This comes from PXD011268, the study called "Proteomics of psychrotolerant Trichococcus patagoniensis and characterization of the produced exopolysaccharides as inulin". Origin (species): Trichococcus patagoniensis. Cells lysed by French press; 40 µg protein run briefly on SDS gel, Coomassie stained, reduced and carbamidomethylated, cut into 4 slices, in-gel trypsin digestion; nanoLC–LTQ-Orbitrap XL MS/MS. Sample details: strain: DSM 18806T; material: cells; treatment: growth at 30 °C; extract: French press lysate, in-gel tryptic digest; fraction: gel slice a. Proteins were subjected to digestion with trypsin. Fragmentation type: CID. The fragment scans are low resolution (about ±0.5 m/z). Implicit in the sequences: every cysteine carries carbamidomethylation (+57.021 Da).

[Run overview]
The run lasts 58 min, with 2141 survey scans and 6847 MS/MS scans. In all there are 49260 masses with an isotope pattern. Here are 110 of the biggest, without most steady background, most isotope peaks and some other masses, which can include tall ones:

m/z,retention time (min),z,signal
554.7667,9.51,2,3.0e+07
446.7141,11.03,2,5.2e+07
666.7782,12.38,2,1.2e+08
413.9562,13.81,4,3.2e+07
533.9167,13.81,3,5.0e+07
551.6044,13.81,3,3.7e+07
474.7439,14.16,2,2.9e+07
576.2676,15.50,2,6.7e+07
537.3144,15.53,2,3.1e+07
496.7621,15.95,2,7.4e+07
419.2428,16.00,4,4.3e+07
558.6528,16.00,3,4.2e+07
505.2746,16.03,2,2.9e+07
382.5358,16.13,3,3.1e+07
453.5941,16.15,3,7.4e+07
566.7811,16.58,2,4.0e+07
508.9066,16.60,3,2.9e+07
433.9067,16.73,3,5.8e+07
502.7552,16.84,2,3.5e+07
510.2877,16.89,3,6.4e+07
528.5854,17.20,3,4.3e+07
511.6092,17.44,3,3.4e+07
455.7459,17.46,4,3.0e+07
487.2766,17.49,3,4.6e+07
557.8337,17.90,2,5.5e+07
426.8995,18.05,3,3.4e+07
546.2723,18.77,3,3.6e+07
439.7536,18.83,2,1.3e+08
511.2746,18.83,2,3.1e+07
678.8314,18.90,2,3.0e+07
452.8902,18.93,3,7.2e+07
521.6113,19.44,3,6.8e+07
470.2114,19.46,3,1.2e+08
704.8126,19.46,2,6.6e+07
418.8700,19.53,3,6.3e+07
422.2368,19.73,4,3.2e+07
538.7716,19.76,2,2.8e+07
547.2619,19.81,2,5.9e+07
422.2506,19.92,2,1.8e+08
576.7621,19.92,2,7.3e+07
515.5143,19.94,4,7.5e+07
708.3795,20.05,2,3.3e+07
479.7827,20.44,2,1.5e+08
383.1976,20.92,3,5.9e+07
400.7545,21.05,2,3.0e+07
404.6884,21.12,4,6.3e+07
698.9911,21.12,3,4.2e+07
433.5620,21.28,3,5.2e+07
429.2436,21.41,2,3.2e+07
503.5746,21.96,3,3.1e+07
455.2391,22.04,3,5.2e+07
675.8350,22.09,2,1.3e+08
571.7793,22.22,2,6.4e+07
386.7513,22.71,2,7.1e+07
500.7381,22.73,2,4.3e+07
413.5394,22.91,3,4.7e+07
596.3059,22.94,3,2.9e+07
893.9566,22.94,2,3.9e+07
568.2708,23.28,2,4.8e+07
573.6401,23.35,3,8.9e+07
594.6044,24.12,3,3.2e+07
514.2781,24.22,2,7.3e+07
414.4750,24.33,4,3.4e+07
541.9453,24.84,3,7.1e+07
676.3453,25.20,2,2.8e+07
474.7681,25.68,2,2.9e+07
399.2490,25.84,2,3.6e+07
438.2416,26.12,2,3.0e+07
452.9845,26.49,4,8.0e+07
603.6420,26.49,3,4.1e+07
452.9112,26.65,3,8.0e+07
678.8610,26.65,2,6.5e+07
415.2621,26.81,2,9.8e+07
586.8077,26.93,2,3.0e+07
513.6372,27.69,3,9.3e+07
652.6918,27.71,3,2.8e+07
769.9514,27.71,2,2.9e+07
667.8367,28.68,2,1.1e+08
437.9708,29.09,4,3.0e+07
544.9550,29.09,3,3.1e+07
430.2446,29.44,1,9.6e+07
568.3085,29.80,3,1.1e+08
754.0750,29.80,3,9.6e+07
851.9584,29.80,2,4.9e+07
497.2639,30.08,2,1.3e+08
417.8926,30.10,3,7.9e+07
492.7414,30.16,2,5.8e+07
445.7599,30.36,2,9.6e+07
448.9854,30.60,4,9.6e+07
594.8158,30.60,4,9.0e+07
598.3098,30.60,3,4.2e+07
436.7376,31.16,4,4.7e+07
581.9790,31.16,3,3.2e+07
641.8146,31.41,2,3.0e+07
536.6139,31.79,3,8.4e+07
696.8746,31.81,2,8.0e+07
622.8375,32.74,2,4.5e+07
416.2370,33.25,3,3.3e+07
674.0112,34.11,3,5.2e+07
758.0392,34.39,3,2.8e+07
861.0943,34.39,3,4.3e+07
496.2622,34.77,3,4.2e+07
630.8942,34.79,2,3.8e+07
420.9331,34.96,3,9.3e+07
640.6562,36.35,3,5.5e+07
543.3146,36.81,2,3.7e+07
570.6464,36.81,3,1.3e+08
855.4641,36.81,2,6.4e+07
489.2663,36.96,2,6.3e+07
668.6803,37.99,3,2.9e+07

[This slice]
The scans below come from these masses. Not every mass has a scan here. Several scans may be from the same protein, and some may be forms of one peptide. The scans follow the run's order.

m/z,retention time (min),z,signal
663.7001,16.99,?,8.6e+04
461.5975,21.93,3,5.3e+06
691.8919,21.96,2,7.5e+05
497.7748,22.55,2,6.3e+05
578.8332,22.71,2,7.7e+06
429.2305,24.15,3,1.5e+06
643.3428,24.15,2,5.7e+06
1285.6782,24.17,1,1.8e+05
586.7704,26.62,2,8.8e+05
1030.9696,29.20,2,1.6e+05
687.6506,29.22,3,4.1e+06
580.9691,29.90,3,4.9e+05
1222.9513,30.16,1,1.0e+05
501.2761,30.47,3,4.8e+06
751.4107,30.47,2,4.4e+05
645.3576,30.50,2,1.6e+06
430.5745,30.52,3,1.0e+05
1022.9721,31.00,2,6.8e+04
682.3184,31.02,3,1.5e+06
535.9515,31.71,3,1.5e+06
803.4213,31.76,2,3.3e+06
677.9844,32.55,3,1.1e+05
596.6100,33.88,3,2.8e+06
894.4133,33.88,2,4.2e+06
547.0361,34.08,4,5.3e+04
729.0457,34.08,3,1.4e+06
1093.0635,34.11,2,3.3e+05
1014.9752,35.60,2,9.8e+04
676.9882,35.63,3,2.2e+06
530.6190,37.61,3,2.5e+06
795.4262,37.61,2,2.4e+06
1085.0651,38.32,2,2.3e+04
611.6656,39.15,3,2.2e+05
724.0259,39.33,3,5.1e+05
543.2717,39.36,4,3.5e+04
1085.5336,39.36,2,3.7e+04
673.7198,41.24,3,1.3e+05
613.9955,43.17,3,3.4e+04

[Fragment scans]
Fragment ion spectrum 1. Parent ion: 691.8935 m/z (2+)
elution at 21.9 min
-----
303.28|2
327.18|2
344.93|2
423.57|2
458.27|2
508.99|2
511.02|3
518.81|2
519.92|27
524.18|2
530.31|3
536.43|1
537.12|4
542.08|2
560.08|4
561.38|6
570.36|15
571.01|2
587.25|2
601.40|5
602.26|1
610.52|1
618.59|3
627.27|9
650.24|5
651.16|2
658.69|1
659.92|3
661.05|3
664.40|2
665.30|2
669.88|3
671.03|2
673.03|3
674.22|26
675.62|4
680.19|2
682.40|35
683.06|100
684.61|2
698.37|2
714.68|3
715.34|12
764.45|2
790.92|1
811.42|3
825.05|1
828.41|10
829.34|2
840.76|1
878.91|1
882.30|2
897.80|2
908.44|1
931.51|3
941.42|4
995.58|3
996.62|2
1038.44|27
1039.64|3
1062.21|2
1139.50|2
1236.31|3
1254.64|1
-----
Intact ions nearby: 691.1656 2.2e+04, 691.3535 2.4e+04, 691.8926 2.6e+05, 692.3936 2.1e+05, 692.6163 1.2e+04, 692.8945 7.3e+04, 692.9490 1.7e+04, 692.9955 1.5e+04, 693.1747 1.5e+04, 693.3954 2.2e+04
Ranking:
  ENTPLLNANIRK - 99%
Annotation: y2 303.28, b3-H2O 327.18, y9^2 519.92, y4 530.31, b5-H2O 537.12, y10^2 570.36, y5 601.40, y5 M+1 602.26, y11^2 627.27, b6-H2O 650.24, precursor-H2O^2 683.06, y6 715.34, y7-NH3 811.42, y7 828.41, y7 M+1 829.34, y8 941.42, y9 1038.44, y9 M+1 1039.64, y10 1139.50

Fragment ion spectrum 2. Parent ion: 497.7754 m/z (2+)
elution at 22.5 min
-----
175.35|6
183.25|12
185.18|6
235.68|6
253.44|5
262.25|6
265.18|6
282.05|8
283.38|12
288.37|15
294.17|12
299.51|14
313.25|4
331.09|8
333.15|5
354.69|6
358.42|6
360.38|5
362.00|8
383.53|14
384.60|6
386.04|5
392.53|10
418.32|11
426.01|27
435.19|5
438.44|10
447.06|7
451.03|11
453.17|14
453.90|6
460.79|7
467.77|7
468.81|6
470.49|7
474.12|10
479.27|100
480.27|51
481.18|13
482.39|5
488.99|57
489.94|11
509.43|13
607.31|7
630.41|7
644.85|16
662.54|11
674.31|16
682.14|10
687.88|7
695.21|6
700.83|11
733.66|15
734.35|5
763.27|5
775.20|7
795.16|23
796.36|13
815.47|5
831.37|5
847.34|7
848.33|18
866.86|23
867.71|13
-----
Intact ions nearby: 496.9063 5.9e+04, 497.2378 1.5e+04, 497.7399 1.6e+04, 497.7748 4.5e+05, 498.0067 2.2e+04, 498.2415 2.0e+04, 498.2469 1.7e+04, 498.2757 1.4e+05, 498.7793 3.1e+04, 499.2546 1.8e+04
Ranking:
  KALAMAFDK - 99%
Annotation: b2-NH3 183.25, y2 262.25, b3 313.25, y4 480.27, y4 M+1 481.18, precursor-H2O^2 488.99, y6 682.14, b8-NH3 831.37, b8 848.33

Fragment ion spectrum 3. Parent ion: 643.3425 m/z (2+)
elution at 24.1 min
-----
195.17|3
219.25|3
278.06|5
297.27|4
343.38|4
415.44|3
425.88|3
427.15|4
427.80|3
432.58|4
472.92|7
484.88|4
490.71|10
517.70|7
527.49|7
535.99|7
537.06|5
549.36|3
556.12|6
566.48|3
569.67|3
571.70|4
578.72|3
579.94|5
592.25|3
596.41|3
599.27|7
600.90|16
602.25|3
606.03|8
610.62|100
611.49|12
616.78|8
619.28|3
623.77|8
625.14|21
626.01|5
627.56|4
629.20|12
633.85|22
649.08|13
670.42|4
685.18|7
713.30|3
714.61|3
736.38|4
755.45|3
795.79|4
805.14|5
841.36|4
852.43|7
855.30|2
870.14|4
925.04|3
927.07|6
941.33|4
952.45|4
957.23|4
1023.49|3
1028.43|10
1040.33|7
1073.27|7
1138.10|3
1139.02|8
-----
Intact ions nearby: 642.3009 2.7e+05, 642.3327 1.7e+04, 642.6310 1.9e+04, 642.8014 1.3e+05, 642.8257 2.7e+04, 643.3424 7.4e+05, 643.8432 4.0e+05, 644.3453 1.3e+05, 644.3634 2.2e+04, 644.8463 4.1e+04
Ranking:
  GAEGGEALANAVVK - 90%
Annotation: y6 600.90, precursor-H2O^2 633.85, b8 685.18, b10 870.14, b11 941.33, b12-NH3 1023.49, y11 1028.43, b12 1040.33

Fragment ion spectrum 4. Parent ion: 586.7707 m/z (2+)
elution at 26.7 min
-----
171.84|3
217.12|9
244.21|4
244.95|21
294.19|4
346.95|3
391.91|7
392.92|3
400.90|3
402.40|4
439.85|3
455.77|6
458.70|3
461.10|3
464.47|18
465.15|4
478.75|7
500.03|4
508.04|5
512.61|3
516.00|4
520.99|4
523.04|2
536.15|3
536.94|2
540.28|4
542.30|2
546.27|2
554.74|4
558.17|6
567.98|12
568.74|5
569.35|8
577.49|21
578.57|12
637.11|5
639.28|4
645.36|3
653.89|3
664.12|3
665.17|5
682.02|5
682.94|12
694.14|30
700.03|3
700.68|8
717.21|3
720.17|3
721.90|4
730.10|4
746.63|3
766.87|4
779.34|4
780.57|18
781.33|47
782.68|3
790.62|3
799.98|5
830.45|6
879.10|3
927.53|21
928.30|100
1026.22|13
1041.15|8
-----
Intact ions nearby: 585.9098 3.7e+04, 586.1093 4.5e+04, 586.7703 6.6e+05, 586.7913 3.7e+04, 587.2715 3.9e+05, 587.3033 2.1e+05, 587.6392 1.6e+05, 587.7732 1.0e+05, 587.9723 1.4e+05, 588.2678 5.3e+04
Ranking:
  MLFSGEDVM[Oxidation]K - 99%
Annotation: a2 217.12, b2 244.95, b3 391.91, b4-H2O 461.10, y8^2 464.47, y4 508.04, b5 536.15, precursor-H2O^2 577.49, b6 665.17, y6 694.14, y7 781.33, b8 879.10, y8 928.30, b9 1026.22, y9 1041.15

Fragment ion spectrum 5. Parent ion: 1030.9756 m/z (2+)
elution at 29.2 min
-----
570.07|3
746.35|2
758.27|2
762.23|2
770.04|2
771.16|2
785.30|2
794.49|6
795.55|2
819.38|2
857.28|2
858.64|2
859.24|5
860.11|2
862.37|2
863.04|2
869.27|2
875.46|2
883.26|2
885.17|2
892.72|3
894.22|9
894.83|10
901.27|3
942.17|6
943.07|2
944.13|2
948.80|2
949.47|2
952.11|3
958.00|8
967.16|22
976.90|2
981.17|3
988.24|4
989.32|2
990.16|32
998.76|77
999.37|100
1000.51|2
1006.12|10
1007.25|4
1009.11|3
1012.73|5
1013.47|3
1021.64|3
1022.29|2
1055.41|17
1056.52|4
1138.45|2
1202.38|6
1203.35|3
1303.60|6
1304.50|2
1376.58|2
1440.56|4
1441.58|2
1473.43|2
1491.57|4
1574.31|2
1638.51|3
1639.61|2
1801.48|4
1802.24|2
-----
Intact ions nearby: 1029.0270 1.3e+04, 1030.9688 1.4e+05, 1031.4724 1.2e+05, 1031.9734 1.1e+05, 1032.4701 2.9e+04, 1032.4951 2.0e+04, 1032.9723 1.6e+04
Ranking:
  TGDAEM[Oxidation]HTM[Oxidation]PTSTVFYLK - 99%
Annotation: y4 570.07, y13^2 794.49, y7 857.28, b8 859.24, b8 M+1 860.11, y15^2 894.83, b17^2 958.00, b9-H2O 988.24, b9-H2O M+1 989.32, b9 1006.12, b9 M+1 1007.25, y9 1055.41, y9 M+1 1056.52, y10 1202.38, y10 M+1 1203.35, y11 1303.60, y11 M+1 1304.50, y12 1440.56, y12 M+1 1441.58, b14-H2O 1473.43, b14 1491.57, b15 1638.51, b15 M+1 1639.61, b16 1801.48

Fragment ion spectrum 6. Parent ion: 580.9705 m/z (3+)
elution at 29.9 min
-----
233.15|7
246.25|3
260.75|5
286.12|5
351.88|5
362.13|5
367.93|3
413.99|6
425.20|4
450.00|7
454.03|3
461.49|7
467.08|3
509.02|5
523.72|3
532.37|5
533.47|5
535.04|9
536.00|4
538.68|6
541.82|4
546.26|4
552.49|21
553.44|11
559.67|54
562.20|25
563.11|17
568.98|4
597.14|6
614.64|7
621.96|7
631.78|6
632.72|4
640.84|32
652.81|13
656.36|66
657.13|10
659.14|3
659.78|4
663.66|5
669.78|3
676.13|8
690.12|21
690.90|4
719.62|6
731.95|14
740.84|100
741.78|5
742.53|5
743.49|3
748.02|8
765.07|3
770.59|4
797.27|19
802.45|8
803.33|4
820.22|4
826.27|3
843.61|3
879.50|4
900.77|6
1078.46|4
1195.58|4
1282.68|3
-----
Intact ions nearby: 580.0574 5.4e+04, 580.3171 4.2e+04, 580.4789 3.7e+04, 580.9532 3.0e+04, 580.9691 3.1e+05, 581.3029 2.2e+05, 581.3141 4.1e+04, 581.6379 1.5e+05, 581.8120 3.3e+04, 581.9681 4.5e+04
Ranking:
  M[Oxidation]ITVSNVSLQFSDRK - 90%
Annotation: a2 233.15, b3 362.13, y11^2 640.84, y12^2 690.12, y13-H2O^2 731.95, y13^2 740.84, y14^2 797.27

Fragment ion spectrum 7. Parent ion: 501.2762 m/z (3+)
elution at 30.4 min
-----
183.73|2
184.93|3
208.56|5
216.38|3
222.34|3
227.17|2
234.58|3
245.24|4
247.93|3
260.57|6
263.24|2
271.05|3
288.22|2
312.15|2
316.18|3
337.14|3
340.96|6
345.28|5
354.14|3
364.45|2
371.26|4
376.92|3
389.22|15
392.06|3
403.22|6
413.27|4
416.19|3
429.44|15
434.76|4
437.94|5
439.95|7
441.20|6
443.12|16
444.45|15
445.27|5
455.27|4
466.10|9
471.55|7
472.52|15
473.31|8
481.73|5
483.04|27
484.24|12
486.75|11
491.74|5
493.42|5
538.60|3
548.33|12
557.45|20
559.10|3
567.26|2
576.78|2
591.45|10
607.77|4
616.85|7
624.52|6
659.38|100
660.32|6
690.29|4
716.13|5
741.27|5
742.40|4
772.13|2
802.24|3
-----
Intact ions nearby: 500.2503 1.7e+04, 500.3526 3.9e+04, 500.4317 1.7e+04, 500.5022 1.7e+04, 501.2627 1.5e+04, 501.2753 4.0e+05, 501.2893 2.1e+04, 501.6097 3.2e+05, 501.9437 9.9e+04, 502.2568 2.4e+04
Ranking:
  AIGRPENFDITIR - 98%
Annotation: y2 288.22, y3-H2O 371.26, y3 389.22, b8^2 443.12, b10-H2O^2 548.33, b10^2 557.45, y11^2 659.38

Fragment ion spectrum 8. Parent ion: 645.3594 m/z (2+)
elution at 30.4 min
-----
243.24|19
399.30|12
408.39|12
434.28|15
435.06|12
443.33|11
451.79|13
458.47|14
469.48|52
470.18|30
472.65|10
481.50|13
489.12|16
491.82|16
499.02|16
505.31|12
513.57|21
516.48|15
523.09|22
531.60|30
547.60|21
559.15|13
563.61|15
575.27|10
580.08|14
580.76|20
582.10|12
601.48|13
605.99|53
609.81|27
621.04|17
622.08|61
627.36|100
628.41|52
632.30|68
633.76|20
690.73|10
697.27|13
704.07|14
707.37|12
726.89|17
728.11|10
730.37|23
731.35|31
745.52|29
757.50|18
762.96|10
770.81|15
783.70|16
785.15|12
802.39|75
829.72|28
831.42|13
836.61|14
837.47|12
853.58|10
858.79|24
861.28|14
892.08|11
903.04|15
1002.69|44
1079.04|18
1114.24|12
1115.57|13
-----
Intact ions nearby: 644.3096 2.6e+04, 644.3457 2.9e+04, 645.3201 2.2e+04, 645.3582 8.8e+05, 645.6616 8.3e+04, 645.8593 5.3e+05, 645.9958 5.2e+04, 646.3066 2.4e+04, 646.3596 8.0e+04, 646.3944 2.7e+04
Ranking:
  STVTVGLGDALTR - 99%
Annotation: y4-NH3 443.33, b5-H2O 470.18, y5 575.27, y6 632.30, y7 745.52, y8 802.39, y10 1002.69, b12 1115.57

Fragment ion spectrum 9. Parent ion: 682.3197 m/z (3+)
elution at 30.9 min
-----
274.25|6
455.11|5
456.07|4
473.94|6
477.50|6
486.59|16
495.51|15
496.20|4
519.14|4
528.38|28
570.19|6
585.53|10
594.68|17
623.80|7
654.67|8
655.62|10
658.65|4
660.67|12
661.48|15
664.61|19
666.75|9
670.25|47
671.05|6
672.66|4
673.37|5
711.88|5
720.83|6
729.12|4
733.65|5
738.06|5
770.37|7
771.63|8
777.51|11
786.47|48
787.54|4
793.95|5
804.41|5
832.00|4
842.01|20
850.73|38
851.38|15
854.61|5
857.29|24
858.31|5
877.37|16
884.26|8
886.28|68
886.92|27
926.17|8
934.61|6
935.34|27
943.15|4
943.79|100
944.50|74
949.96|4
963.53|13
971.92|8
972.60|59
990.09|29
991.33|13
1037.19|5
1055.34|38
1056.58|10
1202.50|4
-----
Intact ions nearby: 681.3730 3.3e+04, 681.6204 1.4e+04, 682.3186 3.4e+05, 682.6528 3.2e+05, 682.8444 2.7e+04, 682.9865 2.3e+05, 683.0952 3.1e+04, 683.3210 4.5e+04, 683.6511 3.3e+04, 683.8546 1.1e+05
Relative to scan 5, the neutral mass is about 16.00 Da lighter. Shared peaks include that scan's y4, y7, y9 and y10. Moved by the same mass, divided by the ion's charge: that scan's b9 to 990.09, b17^2 to 949.96, y13^2 to 786.47.
Ranking:
  TGDAEMHTM[Oxidation]PTSTVFYLK - 90%
  TGDAEM[Oxidation]HTMPTSTVFYLK - 5%
Annotation, assuming the first: b5 473.94, b9-H2O^2 486.59, b9^2 495.51, y9^2 528.38, y4 570.19, b11^2 594.68, y12^2 720.83, b14^2 738.06, y6 770.37, y13^2 786.47, y14^2 850.73, y7 857.29, y7 M+1 858.31, y15-H2O^2 877.37, y15^2 886.28, y16^2 943.79, b17^2 949.96, y17^2 972.60, b9 990.09, y9 1055.34, y10 1202.50

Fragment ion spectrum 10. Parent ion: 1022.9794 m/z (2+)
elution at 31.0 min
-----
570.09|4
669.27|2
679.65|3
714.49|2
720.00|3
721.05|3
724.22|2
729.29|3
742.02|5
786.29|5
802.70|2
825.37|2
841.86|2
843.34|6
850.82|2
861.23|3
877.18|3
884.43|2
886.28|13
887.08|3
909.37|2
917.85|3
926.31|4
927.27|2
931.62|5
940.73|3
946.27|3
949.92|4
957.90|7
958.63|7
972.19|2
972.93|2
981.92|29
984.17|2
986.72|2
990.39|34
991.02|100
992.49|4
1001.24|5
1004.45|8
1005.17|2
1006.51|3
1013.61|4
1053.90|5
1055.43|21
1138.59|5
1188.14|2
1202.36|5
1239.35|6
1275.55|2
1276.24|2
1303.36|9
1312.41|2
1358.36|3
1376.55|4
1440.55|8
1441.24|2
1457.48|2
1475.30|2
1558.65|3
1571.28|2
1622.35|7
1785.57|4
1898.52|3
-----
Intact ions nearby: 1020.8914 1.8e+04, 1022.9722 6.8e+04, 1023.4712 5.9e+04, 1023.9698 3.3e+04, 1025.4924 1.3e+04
The same neutral mass as scan 9, at another charge and at about the same time. Shared peaks include that scan's b9, y4, y9, y10, y13^2, y14^2 and y15^2.
Ranking:
  TGDAEMHTM[Oxidation]PTSTVFYLK - 99%
Annotation: y4 570.09, y5 669.27, b7-H2O 724.22, b7 742.02, y13^2 786.29, b8 843.34, y14^2 850.82, y15^2 886.28, b9 990.39, y9 1055.43, b11 1188.14, y10 1202.36, y11 1303.36, b13-H2O 1358.36, b13 1376.55, y12 1440.55, b14-H2O 1457.48, b14 1475.30, b15 1622.35, b16 1785.57, b17 1898.52

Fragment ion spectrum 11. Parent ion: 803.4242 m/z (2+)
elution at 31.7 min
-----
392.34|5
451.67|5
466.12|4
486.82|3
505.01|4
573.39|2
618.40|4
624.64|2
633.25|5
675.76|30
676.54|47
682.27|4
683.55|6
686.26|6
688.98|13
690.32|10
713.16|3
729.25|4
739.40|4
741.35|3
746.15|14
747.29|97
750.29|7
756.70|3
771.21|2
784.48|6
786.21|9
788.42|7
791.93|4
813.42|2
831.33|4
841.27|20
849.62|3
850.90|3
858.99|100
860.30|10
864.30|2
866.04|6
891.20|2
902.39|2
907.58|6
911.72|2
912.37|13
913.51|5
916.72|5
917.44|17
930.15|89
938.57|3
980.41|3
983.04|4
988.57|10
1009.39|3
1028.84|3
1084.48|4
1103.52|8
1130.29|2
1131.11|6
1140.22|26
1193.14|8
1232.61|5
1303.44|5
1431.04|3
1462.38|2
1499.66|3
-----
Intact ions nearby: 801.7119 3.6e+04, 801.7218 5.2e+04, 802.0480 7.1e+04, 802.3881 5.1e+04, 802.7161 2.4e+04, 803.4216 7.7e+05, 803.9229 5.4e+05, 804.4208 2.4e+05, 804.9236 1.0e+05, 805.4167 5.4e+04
Ranking:
  ILM[Oxidation]EDAGIAPLYQR - 99%
Annotation: y3 466.12, y5 676.54, b6 688.98, y12^2 690.32, y6-H2O 729.25, b7 746.15, y6 747.29, b8-H2O 841.27, b8 858.99, y7 860.30, b9-H2O 912.37, b9-H2O M+1 913.51, y8 917.44, b9 930.15, y9 988.57, b10-H2O 1009.39, y10 1103.52, b11 1140.22, y11 1232.61, b12 1303.44

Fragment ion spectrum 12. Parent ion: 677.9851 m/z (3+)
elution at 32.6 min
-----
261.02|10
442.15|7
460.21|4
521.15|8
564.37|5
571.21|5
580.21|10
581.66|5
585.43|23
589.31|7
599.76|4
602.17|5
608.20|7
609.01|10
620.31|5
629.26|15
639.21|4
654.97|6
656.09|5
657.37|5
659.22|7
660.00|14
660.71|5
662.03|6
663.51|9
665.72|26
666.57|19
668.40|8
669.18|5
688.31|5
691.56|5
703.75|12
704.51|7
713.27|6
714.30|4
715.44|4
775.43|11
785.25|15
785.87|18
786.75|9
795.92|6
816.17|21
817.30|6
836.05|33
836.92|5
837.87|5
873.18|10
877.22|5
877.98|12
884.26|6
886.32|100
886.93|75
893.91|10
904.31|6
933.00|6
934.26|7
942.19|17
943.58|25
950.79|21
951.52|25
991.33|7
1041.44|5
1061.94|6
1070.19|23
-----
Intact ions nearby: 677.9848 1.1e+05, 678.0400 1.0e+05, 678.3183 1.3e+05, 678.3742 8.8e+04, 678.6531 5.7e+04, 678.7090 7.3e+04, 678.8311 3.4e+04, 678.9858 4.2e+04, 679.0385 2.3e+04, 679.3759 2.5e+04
Ranking:
  METTYEDFLADKDVQAR - 99%
Annotation: b2 261.02, b5-H2O 608.20, y12^2 703.75, y13^2 785.87, y14^2 836.05, y15^2 886.32, b15^2 893.91, y16-H2O^2 942.19, y16^2 950.79

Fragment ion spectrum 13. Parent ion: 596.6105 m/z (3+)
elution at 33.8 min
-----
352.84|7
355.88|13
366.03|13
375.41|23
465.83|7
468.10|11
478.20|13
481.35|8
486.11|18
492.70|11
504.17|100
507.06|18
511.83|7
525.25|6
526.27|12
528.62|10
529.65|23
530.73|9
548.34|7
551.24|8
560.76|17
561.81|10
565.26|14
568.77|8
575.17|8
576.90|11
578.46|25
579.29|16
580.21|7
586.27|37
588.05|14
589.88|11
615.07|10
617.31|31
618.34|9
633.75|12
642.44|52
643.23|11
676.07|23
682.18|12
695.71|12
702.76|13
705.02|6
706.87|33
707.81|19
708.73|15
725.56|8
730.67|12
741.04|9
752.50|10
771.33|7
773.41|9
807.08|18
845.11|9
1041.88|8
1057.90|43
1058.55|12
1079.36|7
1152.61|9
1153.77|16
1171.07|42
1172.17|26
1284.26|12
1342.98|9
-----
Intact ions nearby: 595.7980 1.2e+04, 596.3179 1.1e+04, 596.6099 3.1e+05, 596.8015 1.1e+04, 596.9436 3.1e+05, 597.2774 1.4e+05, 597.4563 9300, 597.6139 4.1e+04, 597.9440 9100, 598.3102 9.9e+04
Ranking:
  SGYSNAEYDALIEEAR - 90%
Annotation: y3 375.41, y4 504.17, b10^2 529.65, b11^2 586.27, y5 617.31, y5 M+1 618.34, b12-H2O^2 633.75, b12^2 642.44, y13^2 741.04, b10 1058.55, y9 1079.36

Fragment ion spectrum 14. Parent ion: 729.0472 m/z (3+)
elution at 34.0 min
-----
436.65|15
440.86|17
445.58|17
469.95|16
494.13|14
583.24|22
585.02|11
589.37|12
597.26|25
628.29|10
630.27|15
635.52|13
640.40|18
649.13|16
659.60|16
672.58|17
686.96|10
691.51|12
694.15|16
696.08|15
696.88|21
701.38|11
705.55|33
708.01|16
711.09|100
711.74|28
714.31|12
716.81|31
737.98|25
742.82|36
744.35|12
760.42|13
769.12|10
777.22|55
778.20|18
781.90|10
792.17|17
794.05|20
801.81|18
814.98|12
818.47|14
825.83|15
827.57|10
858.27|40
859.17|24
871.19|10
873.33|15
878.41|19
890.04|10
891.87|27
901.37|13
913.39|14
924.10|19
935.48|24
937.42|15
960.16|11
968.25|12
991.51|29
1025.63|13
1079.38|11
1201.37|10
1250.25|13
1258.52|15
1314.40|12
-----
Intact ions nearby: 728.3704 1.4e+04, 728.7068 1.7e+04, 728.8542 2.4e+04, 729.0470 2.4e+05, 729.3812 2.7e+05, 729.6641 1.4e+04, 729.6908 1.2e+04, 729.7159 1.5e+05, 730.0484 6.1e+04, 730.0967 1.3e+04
Ranking:
  ILSGVIQPTTGDIIM[Oxidation]DPNER - 90%
Annotation: b6 583.24, y5 630.27, b7 711.09, y13^2 737.98, y6 777.22, y6 M+1 778.20, y14^2 801.81, y15^2 858.27

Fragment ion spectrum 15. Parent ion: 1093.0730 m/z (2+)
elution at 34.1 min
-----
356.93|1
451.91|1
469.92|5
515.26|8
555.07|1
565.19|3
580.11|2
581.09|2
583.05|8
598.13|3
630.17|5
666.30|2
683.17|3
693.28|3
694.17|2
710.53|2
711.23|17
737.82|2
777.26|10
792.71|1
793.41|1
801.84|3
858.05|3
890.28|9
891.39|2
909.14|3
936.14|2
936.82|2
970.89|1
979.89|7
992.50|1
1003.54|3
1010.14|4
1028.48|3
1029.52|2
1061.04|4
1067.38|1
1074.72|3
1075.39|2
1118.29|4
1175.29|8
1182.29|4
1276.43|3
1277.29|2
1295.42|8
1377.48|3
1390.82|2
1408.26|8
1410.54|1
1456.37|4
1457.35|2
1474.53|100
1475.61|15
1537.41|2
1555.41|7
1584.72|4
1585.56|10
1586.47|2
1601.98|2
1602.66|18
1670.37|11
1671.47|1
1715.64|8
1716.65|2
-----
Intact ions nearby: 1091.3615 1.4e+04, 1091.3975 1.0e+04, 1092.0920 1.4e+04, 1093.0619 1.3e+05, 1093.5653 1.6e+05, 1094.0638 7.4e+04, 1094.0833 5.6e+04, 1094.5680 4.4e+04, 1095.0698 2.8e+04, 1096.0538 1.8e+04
Same neutral mass as scan 14, at another charge and at about the same time. The peaks in common include that scan's b6, b7, y5, y6, y13^2 and y14^2.
Ranking:
  ILSGVIQPTTGDIIM[Oxidation]DPNER - 99%
Annotation: b5 469.92, y4 515.26, b6-H2O 565.19, b6 583.05, y5 630.17, a7 683.17, b7-H2O 693.28, b7 711.23, y13^2 737.82, y6 777.26, y14^2 801.84, y7 890.28, b9 909.14, y18^2 979.89, b11 1067.38, y9 1118.29, y10 1175.29, b12 1182.29, y11 1276.43, y11 M+1 1277.29, b13 1295.42, y12 1377.48, y13-H2O 1456.37, y13-H2O M+1 1457.35, y13 1474.53, y13 M+1 1475.61, y14-H2O 1584.72, y14-NH3 1585.56, y14-NH3 M+1 1586.47, y14 1602.66, b16 1670.37, b16 M+1 1671.47, y15 1715.64, y15 M+1 1716.65

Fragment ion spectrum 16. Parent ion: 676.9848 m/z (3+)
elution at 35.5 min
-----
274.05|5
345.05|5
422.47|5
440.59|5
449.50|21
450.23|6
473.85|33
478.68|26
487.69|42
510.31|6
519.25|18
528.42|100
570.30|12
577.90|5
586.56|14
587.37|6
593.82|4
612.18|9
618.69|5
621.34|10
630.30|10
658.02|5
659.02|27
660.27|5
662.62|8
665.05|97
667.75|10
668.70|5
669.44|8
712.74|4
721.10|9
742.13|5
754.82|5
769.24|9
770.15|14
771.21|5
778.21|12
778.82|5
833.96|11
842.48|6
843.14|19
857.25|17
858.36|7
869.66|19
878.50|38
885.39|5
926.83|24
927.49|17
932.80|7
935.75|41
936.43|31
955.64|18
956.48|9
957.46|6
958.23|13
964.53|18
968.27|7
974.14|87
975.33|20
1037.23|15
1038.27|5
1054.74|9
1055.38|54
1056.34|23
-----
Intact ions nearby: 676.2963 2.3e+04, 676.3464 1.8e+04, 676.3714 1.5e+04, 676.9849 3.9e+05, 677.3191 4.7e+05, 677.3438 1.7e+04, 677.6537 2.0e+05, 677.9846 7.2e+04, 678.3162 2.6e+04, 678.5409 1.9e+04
Relative to scan 9, the neutral mass is about 16.00 Da lighter. Shared peaks include scan 9's b5, y6, y7, y9 and y9^2. Moved by the same mass, divided by the ion's charge: that scan's b9 to 974.14, b9^2 to 487.69, b11^2 to 586.56, y12^2 to 712.74, y13^2 to 778.21.
Ranking:
  TGDAEMHTMPTSTVFYLK - 99%
Annotation: b3 274.05, b4 345.05, b5 473.85, b9-H2O^2 478.68, b9^2 487.69, y9-H2O^2 or y13^3 519.25, y9^2 528.42, b11^2 586.56, y10^2 593.82, b12^2 630.30, y12^2 712.74, b14-H2O^2 721.10, b7 742.13, y13-H2O^2 769.24, y6 770.15, y6 M+1 771.21, y13^2 778.21, b8 843.14, y7 857.25, y7 M+1 858.36, y15^2 878.50, b16^2 885.39, y16-H2O^2 926.83, b17-H2O^2 932.80, y16^2 935.75, y8 958.23, y17^2 964.53, b9 974.14, b9 M+1 975.33, y9 1055.38, y9 M+1 1056.34

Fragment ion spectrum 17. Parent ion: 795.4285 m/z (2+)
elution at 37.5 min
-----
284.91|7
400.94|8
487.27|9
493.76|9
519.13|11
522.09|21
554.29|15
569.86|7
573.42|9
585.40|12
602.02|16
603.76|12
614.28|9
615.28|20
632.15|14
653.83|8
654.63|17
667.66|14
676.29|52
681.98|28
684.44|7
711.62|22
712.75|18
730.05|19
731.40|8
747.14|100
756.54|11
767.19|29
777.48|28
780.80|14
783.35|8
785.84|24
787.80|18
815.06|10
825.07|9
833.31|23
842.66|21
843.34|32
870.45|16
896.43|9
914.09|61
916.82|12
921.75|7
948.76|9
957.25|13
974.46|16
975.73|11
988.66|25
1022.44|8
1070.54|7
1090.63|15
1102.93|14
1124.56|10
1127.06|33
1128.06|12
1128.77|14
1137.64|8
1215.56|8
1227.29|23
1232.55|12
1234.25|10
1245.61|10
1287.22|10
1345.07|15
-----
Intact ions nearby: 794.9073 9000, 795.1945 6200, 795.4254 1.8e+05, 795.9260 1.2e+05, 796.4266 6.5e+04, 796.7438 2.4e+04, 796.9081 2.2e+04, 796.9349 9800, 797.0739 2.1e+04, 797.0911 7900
Relative to scan 11, this peptide measures about 15.99 Da lighter. The peaks in common include that scan's y5, y6 and y11. Moved by the same mass: that scan's b7 to 730.05, b8 to 843.34, b9 to 914.09, b11 to 1124.56.
Ranking:
  ILMEDAGIAPLYQR - 99%
Annotation: y2-H2O 284.91, b4 487.27, b5 602.02, y5 676.29, b7 730.05, y6 747.14, b8-H2O 825.07, b8 843.34, b9 914.09, b11 1124.56, y11 1232.55

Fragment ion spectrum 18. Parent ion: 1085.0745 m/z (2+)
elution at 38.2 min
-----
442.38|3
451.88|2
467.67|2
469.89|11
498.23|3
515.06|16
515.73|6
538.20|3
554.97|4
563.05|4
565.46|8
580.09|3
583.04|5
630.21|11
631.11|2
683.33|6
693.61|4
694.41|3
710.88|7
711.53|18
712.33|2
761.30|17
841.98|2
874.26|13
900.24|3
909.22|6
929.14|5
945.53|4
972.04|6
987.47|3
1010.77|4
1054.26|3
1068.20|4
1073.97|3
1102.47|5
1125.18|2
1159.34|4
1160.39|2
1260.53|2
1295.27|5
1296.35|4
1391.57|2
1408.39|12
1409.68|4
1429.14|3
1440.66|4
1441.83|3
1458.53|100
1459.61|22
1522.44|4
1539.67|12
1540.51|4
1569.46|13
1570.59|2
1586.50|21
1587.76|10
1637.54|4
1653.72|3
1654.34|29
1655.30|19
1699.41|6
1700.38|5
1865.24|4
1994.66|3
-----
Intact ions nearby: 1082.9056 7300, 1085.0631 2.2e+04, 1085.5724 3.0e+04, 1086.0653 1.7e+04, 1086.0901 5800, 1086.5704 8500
Relative to scan 14, the neutral mass is about 15.99 Da lighter. Shared peaks include that scan's b6, b7 and y5. Moved by the same mass: that scan's y6 to 761.30.
Ranking:
  ILSGVIQPTTGDIIMDPNER - 99%
Annotation: b5 469.89, y4 515.06, y10^2 580.09, b6 583.04, y5 630.21, y5 M+1 631.11, a7 683.33, b7 711.53, y6 761.30, y7 874.26, b9 909.22, y18^2 972.04, y8 987.47, y9 1102.47, y10 1159.34, y10 M+1 1160.39, y11 1260.53, b14-NH3 1391.57, b14 1408.39, y13-H2O 1440.66, y13-H2O M+1 1441.83, y13 1458.53, y13 M+1 1459.61, b15 1539.67, b15 M+1 1540.51, y14-NH3 1569.46, y14-NH3 M+1 1570.59, y14 1586.50, b19 1994.66

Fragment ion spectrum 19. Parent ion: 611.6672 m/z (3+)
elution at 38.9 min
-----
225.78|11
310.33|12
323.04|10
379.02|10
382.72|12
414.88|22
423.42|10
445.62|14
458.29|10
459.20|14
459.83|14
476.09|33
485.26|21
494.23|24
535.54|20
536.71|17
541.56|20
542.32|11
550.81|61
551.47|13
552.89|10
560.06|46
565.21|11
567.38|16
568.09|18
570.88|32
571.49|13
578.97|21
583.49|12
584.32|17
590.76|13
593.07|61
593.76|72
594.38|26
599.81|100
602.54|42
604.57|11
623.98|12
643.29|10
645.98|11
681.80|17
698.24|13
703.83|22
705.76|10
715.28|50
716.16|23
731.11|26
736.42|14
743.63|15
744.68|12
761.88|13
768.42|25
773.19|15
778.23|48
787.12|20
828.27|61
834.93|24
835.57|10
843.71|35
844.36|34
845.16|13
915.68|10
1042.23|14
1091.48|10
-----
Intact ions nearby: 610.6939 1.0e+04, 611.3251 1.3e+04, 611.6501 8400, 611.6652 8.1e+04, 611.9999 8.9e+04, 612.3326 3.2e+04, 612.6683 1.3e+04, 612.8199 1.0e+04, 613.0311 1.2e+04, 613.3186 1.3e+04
Ranking:
  ESHPEIPQSLENVILK - 99%
Annotation: y7^2 414.88, y8^2 458.29, b8^2 459.83, b10-H2O^2 550.81, b10^2 560.06, y10^2 570.88, b12^2 681.80, y6 715.28, y6 M+1 716.16, b13^2 731.11, y7 828.27, b15^2 844.36, y8 915.68

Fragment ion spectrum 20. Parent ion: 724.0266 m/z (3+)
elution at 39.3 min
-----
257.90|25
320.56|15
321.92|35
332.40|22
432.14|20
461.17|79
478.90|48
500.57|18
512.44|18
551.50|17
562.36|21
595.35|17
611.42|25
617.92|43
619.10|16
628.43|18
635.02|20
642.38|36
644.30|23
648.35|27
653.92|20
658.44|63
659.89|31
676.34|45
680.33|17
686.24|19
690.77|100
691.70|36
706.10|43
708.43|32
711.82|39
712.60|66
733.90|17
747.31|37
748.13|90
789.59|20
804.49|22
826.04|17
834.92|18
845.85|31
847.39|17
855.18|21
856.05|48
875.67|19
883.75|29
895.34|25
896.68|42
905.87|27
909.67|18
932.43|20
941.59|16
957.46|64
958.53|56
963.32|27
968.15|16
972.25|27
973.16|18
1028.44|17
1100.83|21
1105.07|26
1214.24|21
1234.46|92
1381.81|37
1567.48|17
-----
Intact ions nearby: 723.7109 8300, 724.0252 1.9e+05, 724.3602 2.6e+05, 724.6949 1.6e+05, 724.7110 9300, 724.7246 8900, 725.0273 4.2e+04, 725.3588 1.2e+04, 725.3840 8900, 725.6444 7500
Ranking:
  GALLFTSHDYEFINTTANR - 99%
Annotation: y4 461.17, y5 562.36, b11^2 617.92, y6 676.34, b13^2 748.13, y7 789.59, y14-H2O^2 826.04, y14^2 834.92, b16^2 905.87, b17-H2O^2 932.43, b17^2 941.59, b11 1234.46, b12 1381.81, y13 1567.48

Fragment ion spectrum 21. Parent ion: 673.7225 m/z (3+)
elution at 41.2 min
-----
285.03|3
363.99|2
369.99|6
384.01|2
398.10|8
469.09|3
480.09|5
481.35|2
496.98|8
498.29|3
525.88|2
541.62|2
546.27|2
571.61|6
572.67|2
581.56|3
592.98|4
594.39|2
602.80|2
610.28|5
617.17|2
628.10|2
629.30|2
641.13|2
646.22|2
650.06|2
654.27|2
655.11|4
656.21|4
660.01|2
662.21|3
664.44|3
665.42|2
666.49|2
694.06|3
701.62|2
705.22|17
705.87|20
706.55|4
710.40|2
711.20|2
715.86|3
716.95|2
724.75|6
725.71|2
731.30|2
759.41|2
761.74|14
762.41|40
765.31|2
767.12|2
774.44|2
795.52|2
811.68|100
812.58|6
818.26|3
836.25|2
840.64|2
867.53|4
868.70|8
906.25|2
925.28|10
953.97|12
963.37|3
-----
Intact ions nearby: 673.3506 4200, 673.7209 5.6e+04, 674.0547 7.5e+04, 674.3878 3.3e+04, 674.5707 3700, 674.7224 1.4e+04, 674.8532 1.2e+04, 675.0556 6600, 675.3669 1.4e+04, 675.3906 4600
Ranking:
  IGNIVIGYTFDRVPVTVR - 90%
Annotation: b3 285.03, b4 398.10, b6 610.28, y12^2 705.87, b13^2 724.75, y13^2 762.41, y14^2 811.68, y16^2 925.28, y17^2 953.97

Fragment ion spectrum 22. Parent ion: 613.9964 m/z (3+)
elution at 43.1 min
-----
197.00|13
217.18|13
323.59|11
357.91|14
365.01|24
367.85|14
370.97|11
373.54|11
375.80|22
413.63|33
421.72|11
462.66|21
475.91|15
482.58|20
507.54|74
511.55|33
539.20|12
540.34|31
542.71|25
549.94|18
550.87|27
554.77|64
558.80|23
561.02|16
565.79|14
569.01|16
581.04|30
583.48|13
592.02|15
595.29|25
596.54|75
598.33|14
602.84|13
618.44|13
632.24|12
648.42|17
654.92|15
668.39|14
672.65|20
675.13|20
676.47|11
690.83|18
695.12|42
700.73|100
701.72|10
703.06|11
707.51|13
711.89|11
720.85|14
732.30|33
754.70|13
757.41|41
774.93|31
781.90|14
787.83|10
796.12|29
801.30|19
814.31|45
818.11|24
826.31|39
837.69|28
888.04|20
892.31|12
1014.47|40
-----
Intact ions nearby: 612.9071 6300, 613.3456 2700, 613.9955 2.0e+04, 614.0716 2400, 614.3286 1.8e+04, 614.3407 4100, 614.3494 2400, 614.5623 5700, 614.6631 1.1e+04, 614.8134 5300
Ranking:
  LHEAPFMPVSLLQETK - 45%
Annotation: b7^2 413.63, y9^2 507.54, b9^2 511.55, b11-H2O^2 602.84, b12^2 668.39, b6 or y12^2 695.12, b13^2 732.30, y7-NH3 801.30, b7 826.31, y9 1014.47

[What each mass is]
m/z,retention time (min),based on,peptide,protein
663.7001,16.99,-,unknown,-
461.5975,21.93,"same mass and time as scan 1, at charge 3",ENTPLLNANIRK,Oligopeptide transport system substrate-binding protein (A0A2T5IKW5)
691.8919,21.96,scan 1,ENTPLLNANIRK,Oligopeptide transport system substrate-binding protein (A0A2T5IKW5)
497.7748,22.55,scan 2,KALAMAFDK,Oligopeptide transport system substrate-binding protein (A0A2T5IKW5)
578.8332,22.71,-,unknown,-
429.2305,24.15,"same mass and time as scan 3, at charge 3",GAEGGEALANAVVK,fhs
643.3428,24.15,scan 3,GAEGGEALANAVVK,fhs
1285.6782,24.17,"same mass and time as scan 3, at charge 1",GAEGGEALANAVVK,fhs
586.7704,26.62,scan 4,MLFSGEDVM[Oxidation]K,ATPase subunit of ABC transporter with duplicated ATPase domains (A0A2T5IBQ4)
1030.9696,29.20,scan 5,TGDAEM[Oxidation]HTM[Oxidation]PTSTVFYLK,Oligopeptide transport system substrate-binding protein (A0A2T5IKW5)
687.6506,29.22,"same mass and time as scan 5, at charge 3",TGDAEM[Oxidation]HTM[Oxidation]PTSTVFYLK,Oligopeptide transport system substrate-binding protein (A0A2T5IKW5)
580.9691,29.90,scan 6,M[Oxidation]ITVSNVSLQFSDRK,ATPase subunit of ABC transporter with duplicated ATPase domains (A0A2T5IBQ4)
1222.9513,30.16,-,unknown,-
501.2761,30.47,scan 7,AIGRPENFDITIR,fhs
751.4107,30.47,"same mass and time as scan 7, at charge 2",AIGRPENFDITIR,fhs
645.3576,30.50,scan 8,STVTVGLGDALTR,fhs
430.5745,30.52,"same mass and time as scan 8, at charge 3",STVTVGLGDALTR,fhs
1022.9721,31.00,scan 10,TGDAEMHTM[Oxidation]PTSTVFYLK,Oligopeptide transport system substrate-binding protein (A0A2T5IKW5)
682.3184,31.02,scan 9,TGDAEMHTM[Oxidation]PTSTVFYLK (site uncertain),Oligopeptide transport system substrate-binding protein (A0A2T5IKW5)
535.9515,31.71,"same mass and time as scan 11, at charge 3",ILM[Oxidation]EDAGIAPLYQR,Oligopeptide transport system substrate-binding protein (A0A2T5IKW5)
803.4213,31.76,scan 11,ILM[Oxidation]EDAGIAPLYQR,Oligopeptide transport system substrate-binding protein (A0A2T5IKW5)
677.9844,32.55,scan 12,METTYEDFLADKDVQAR,ATPase subunit of ABC transporter with duplicated ATPase domains (A0A2T5IBQ4)
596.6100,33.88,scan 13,SGYSNAEYDALIEEAR,Oligopeptide transport system substrate-binding protein (A0A2T5IKW5)
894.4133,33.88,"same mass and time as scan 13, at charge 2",SGYSNAEYDALIEEAR,Oligopeptide transport system substrate-binding protein (A0A2T5IKW5)
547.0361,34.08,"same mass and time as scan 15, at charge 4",ILSGVIQPTTGDIIM[Oxidation]DPNER,ATPase subunit of ABC transporter with duplicated ATPase domains (A0A2T5IBQ4)
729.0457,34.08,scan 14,ILSGVIQPTTGDIIM[Oxidation]DPNER,ATPase subunit of ABC transporter with duplicated ATPase domains (A0A2T5IBQ4)
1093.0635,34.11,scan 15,ILSGVIQPTTGDIIM[Oxidation]DPNER,ATPase subunit of ABC transporter with duplicated ATPase domains (A0A2T5IBQ4)
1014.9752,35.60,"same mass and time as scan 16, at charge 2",TGDAEMHTMPTSTVFYLK,Oligopeptide transport system substrate-binding protein (A0A2T5IKW5)
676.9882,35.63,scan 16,TGDAEMHTMPTSTVFYLK,Oligopeptide transport system substrate-binding protein (A0A2T5IKW5)
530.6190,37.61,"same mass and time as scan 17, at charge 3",ILMEDAGIAPLYQR,Oligopeptide transport system substrate-binding protein (A0A2T5IKW5)
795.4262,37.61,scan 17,ILMEDAGIAPLYQR,Oligopeptide transport system substrate-binding protein (A0A2T5IKW5)
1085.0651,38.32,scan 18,ILSGVIQPTTGDIIMDPNER,ATPase subunit of ABC transporter with duplicated ATPase domains (A0A2T5IBQ4)
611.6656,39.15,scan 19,ESHPEIPQSLENVILK,non-specific serine/threonine protein kinase (A0A2T5IRH8)
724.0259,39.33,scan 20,GALLFTSHDYEFINTTANR,ATPase subunit of ABC transporter with duplicated ATPase domains (A0A2T5IBQ4)
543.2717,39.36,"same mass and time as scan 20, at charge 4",GALLFTSHDYEFINTTANR,ATPase subunit of ABC transporter with duplicated ATPase domains (A0A2T5IBQ4)
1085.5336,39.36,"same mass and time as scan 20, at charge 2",GALLFTSHDYEFINTTANR,ATPase subunit of ABC transporter with duplicated ATPase domains (A0A2T5IBQ4)
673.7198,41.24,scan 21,IGNIVIGYTFDRVPVTVR,fhs
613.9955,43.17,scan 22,LHEAPFMPVSLLQETK (only a guess),"non-specific serine/threonine protein kinase (A0A2T5IRH8), if the peptide is right"

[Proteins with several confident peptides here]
- Scans 1, 2, 5, 9, 10, 11, 13, 16 and 17: 5 peptides of Oligopeptide transport system substrate-binding protein (C8U37_10833, A0A2T5IKW5). These scans cover residues 288-305, 311-330, 475-490 and 509-522 of its 558 residues.
- Scans 3, 7, 8 and 21: 4 peptides of Formate--tetrahydrofolate ligase (fhs, A0A2T5IKT3). These scans cover residues 72-84, 219-236, 413-426 and 501-513 of its 558 residues.
- Scans 4, 6, 12, 14, 15, 18 and 20: 5 peptides of ATPase subunit of ABC transporter with duplicated ATPase domains (C8U37_1239, A0A2T5IBQ4). These scans cover residues 1-15, 46-65, 427-436, 488-506 and 519-535 of its 544 residues.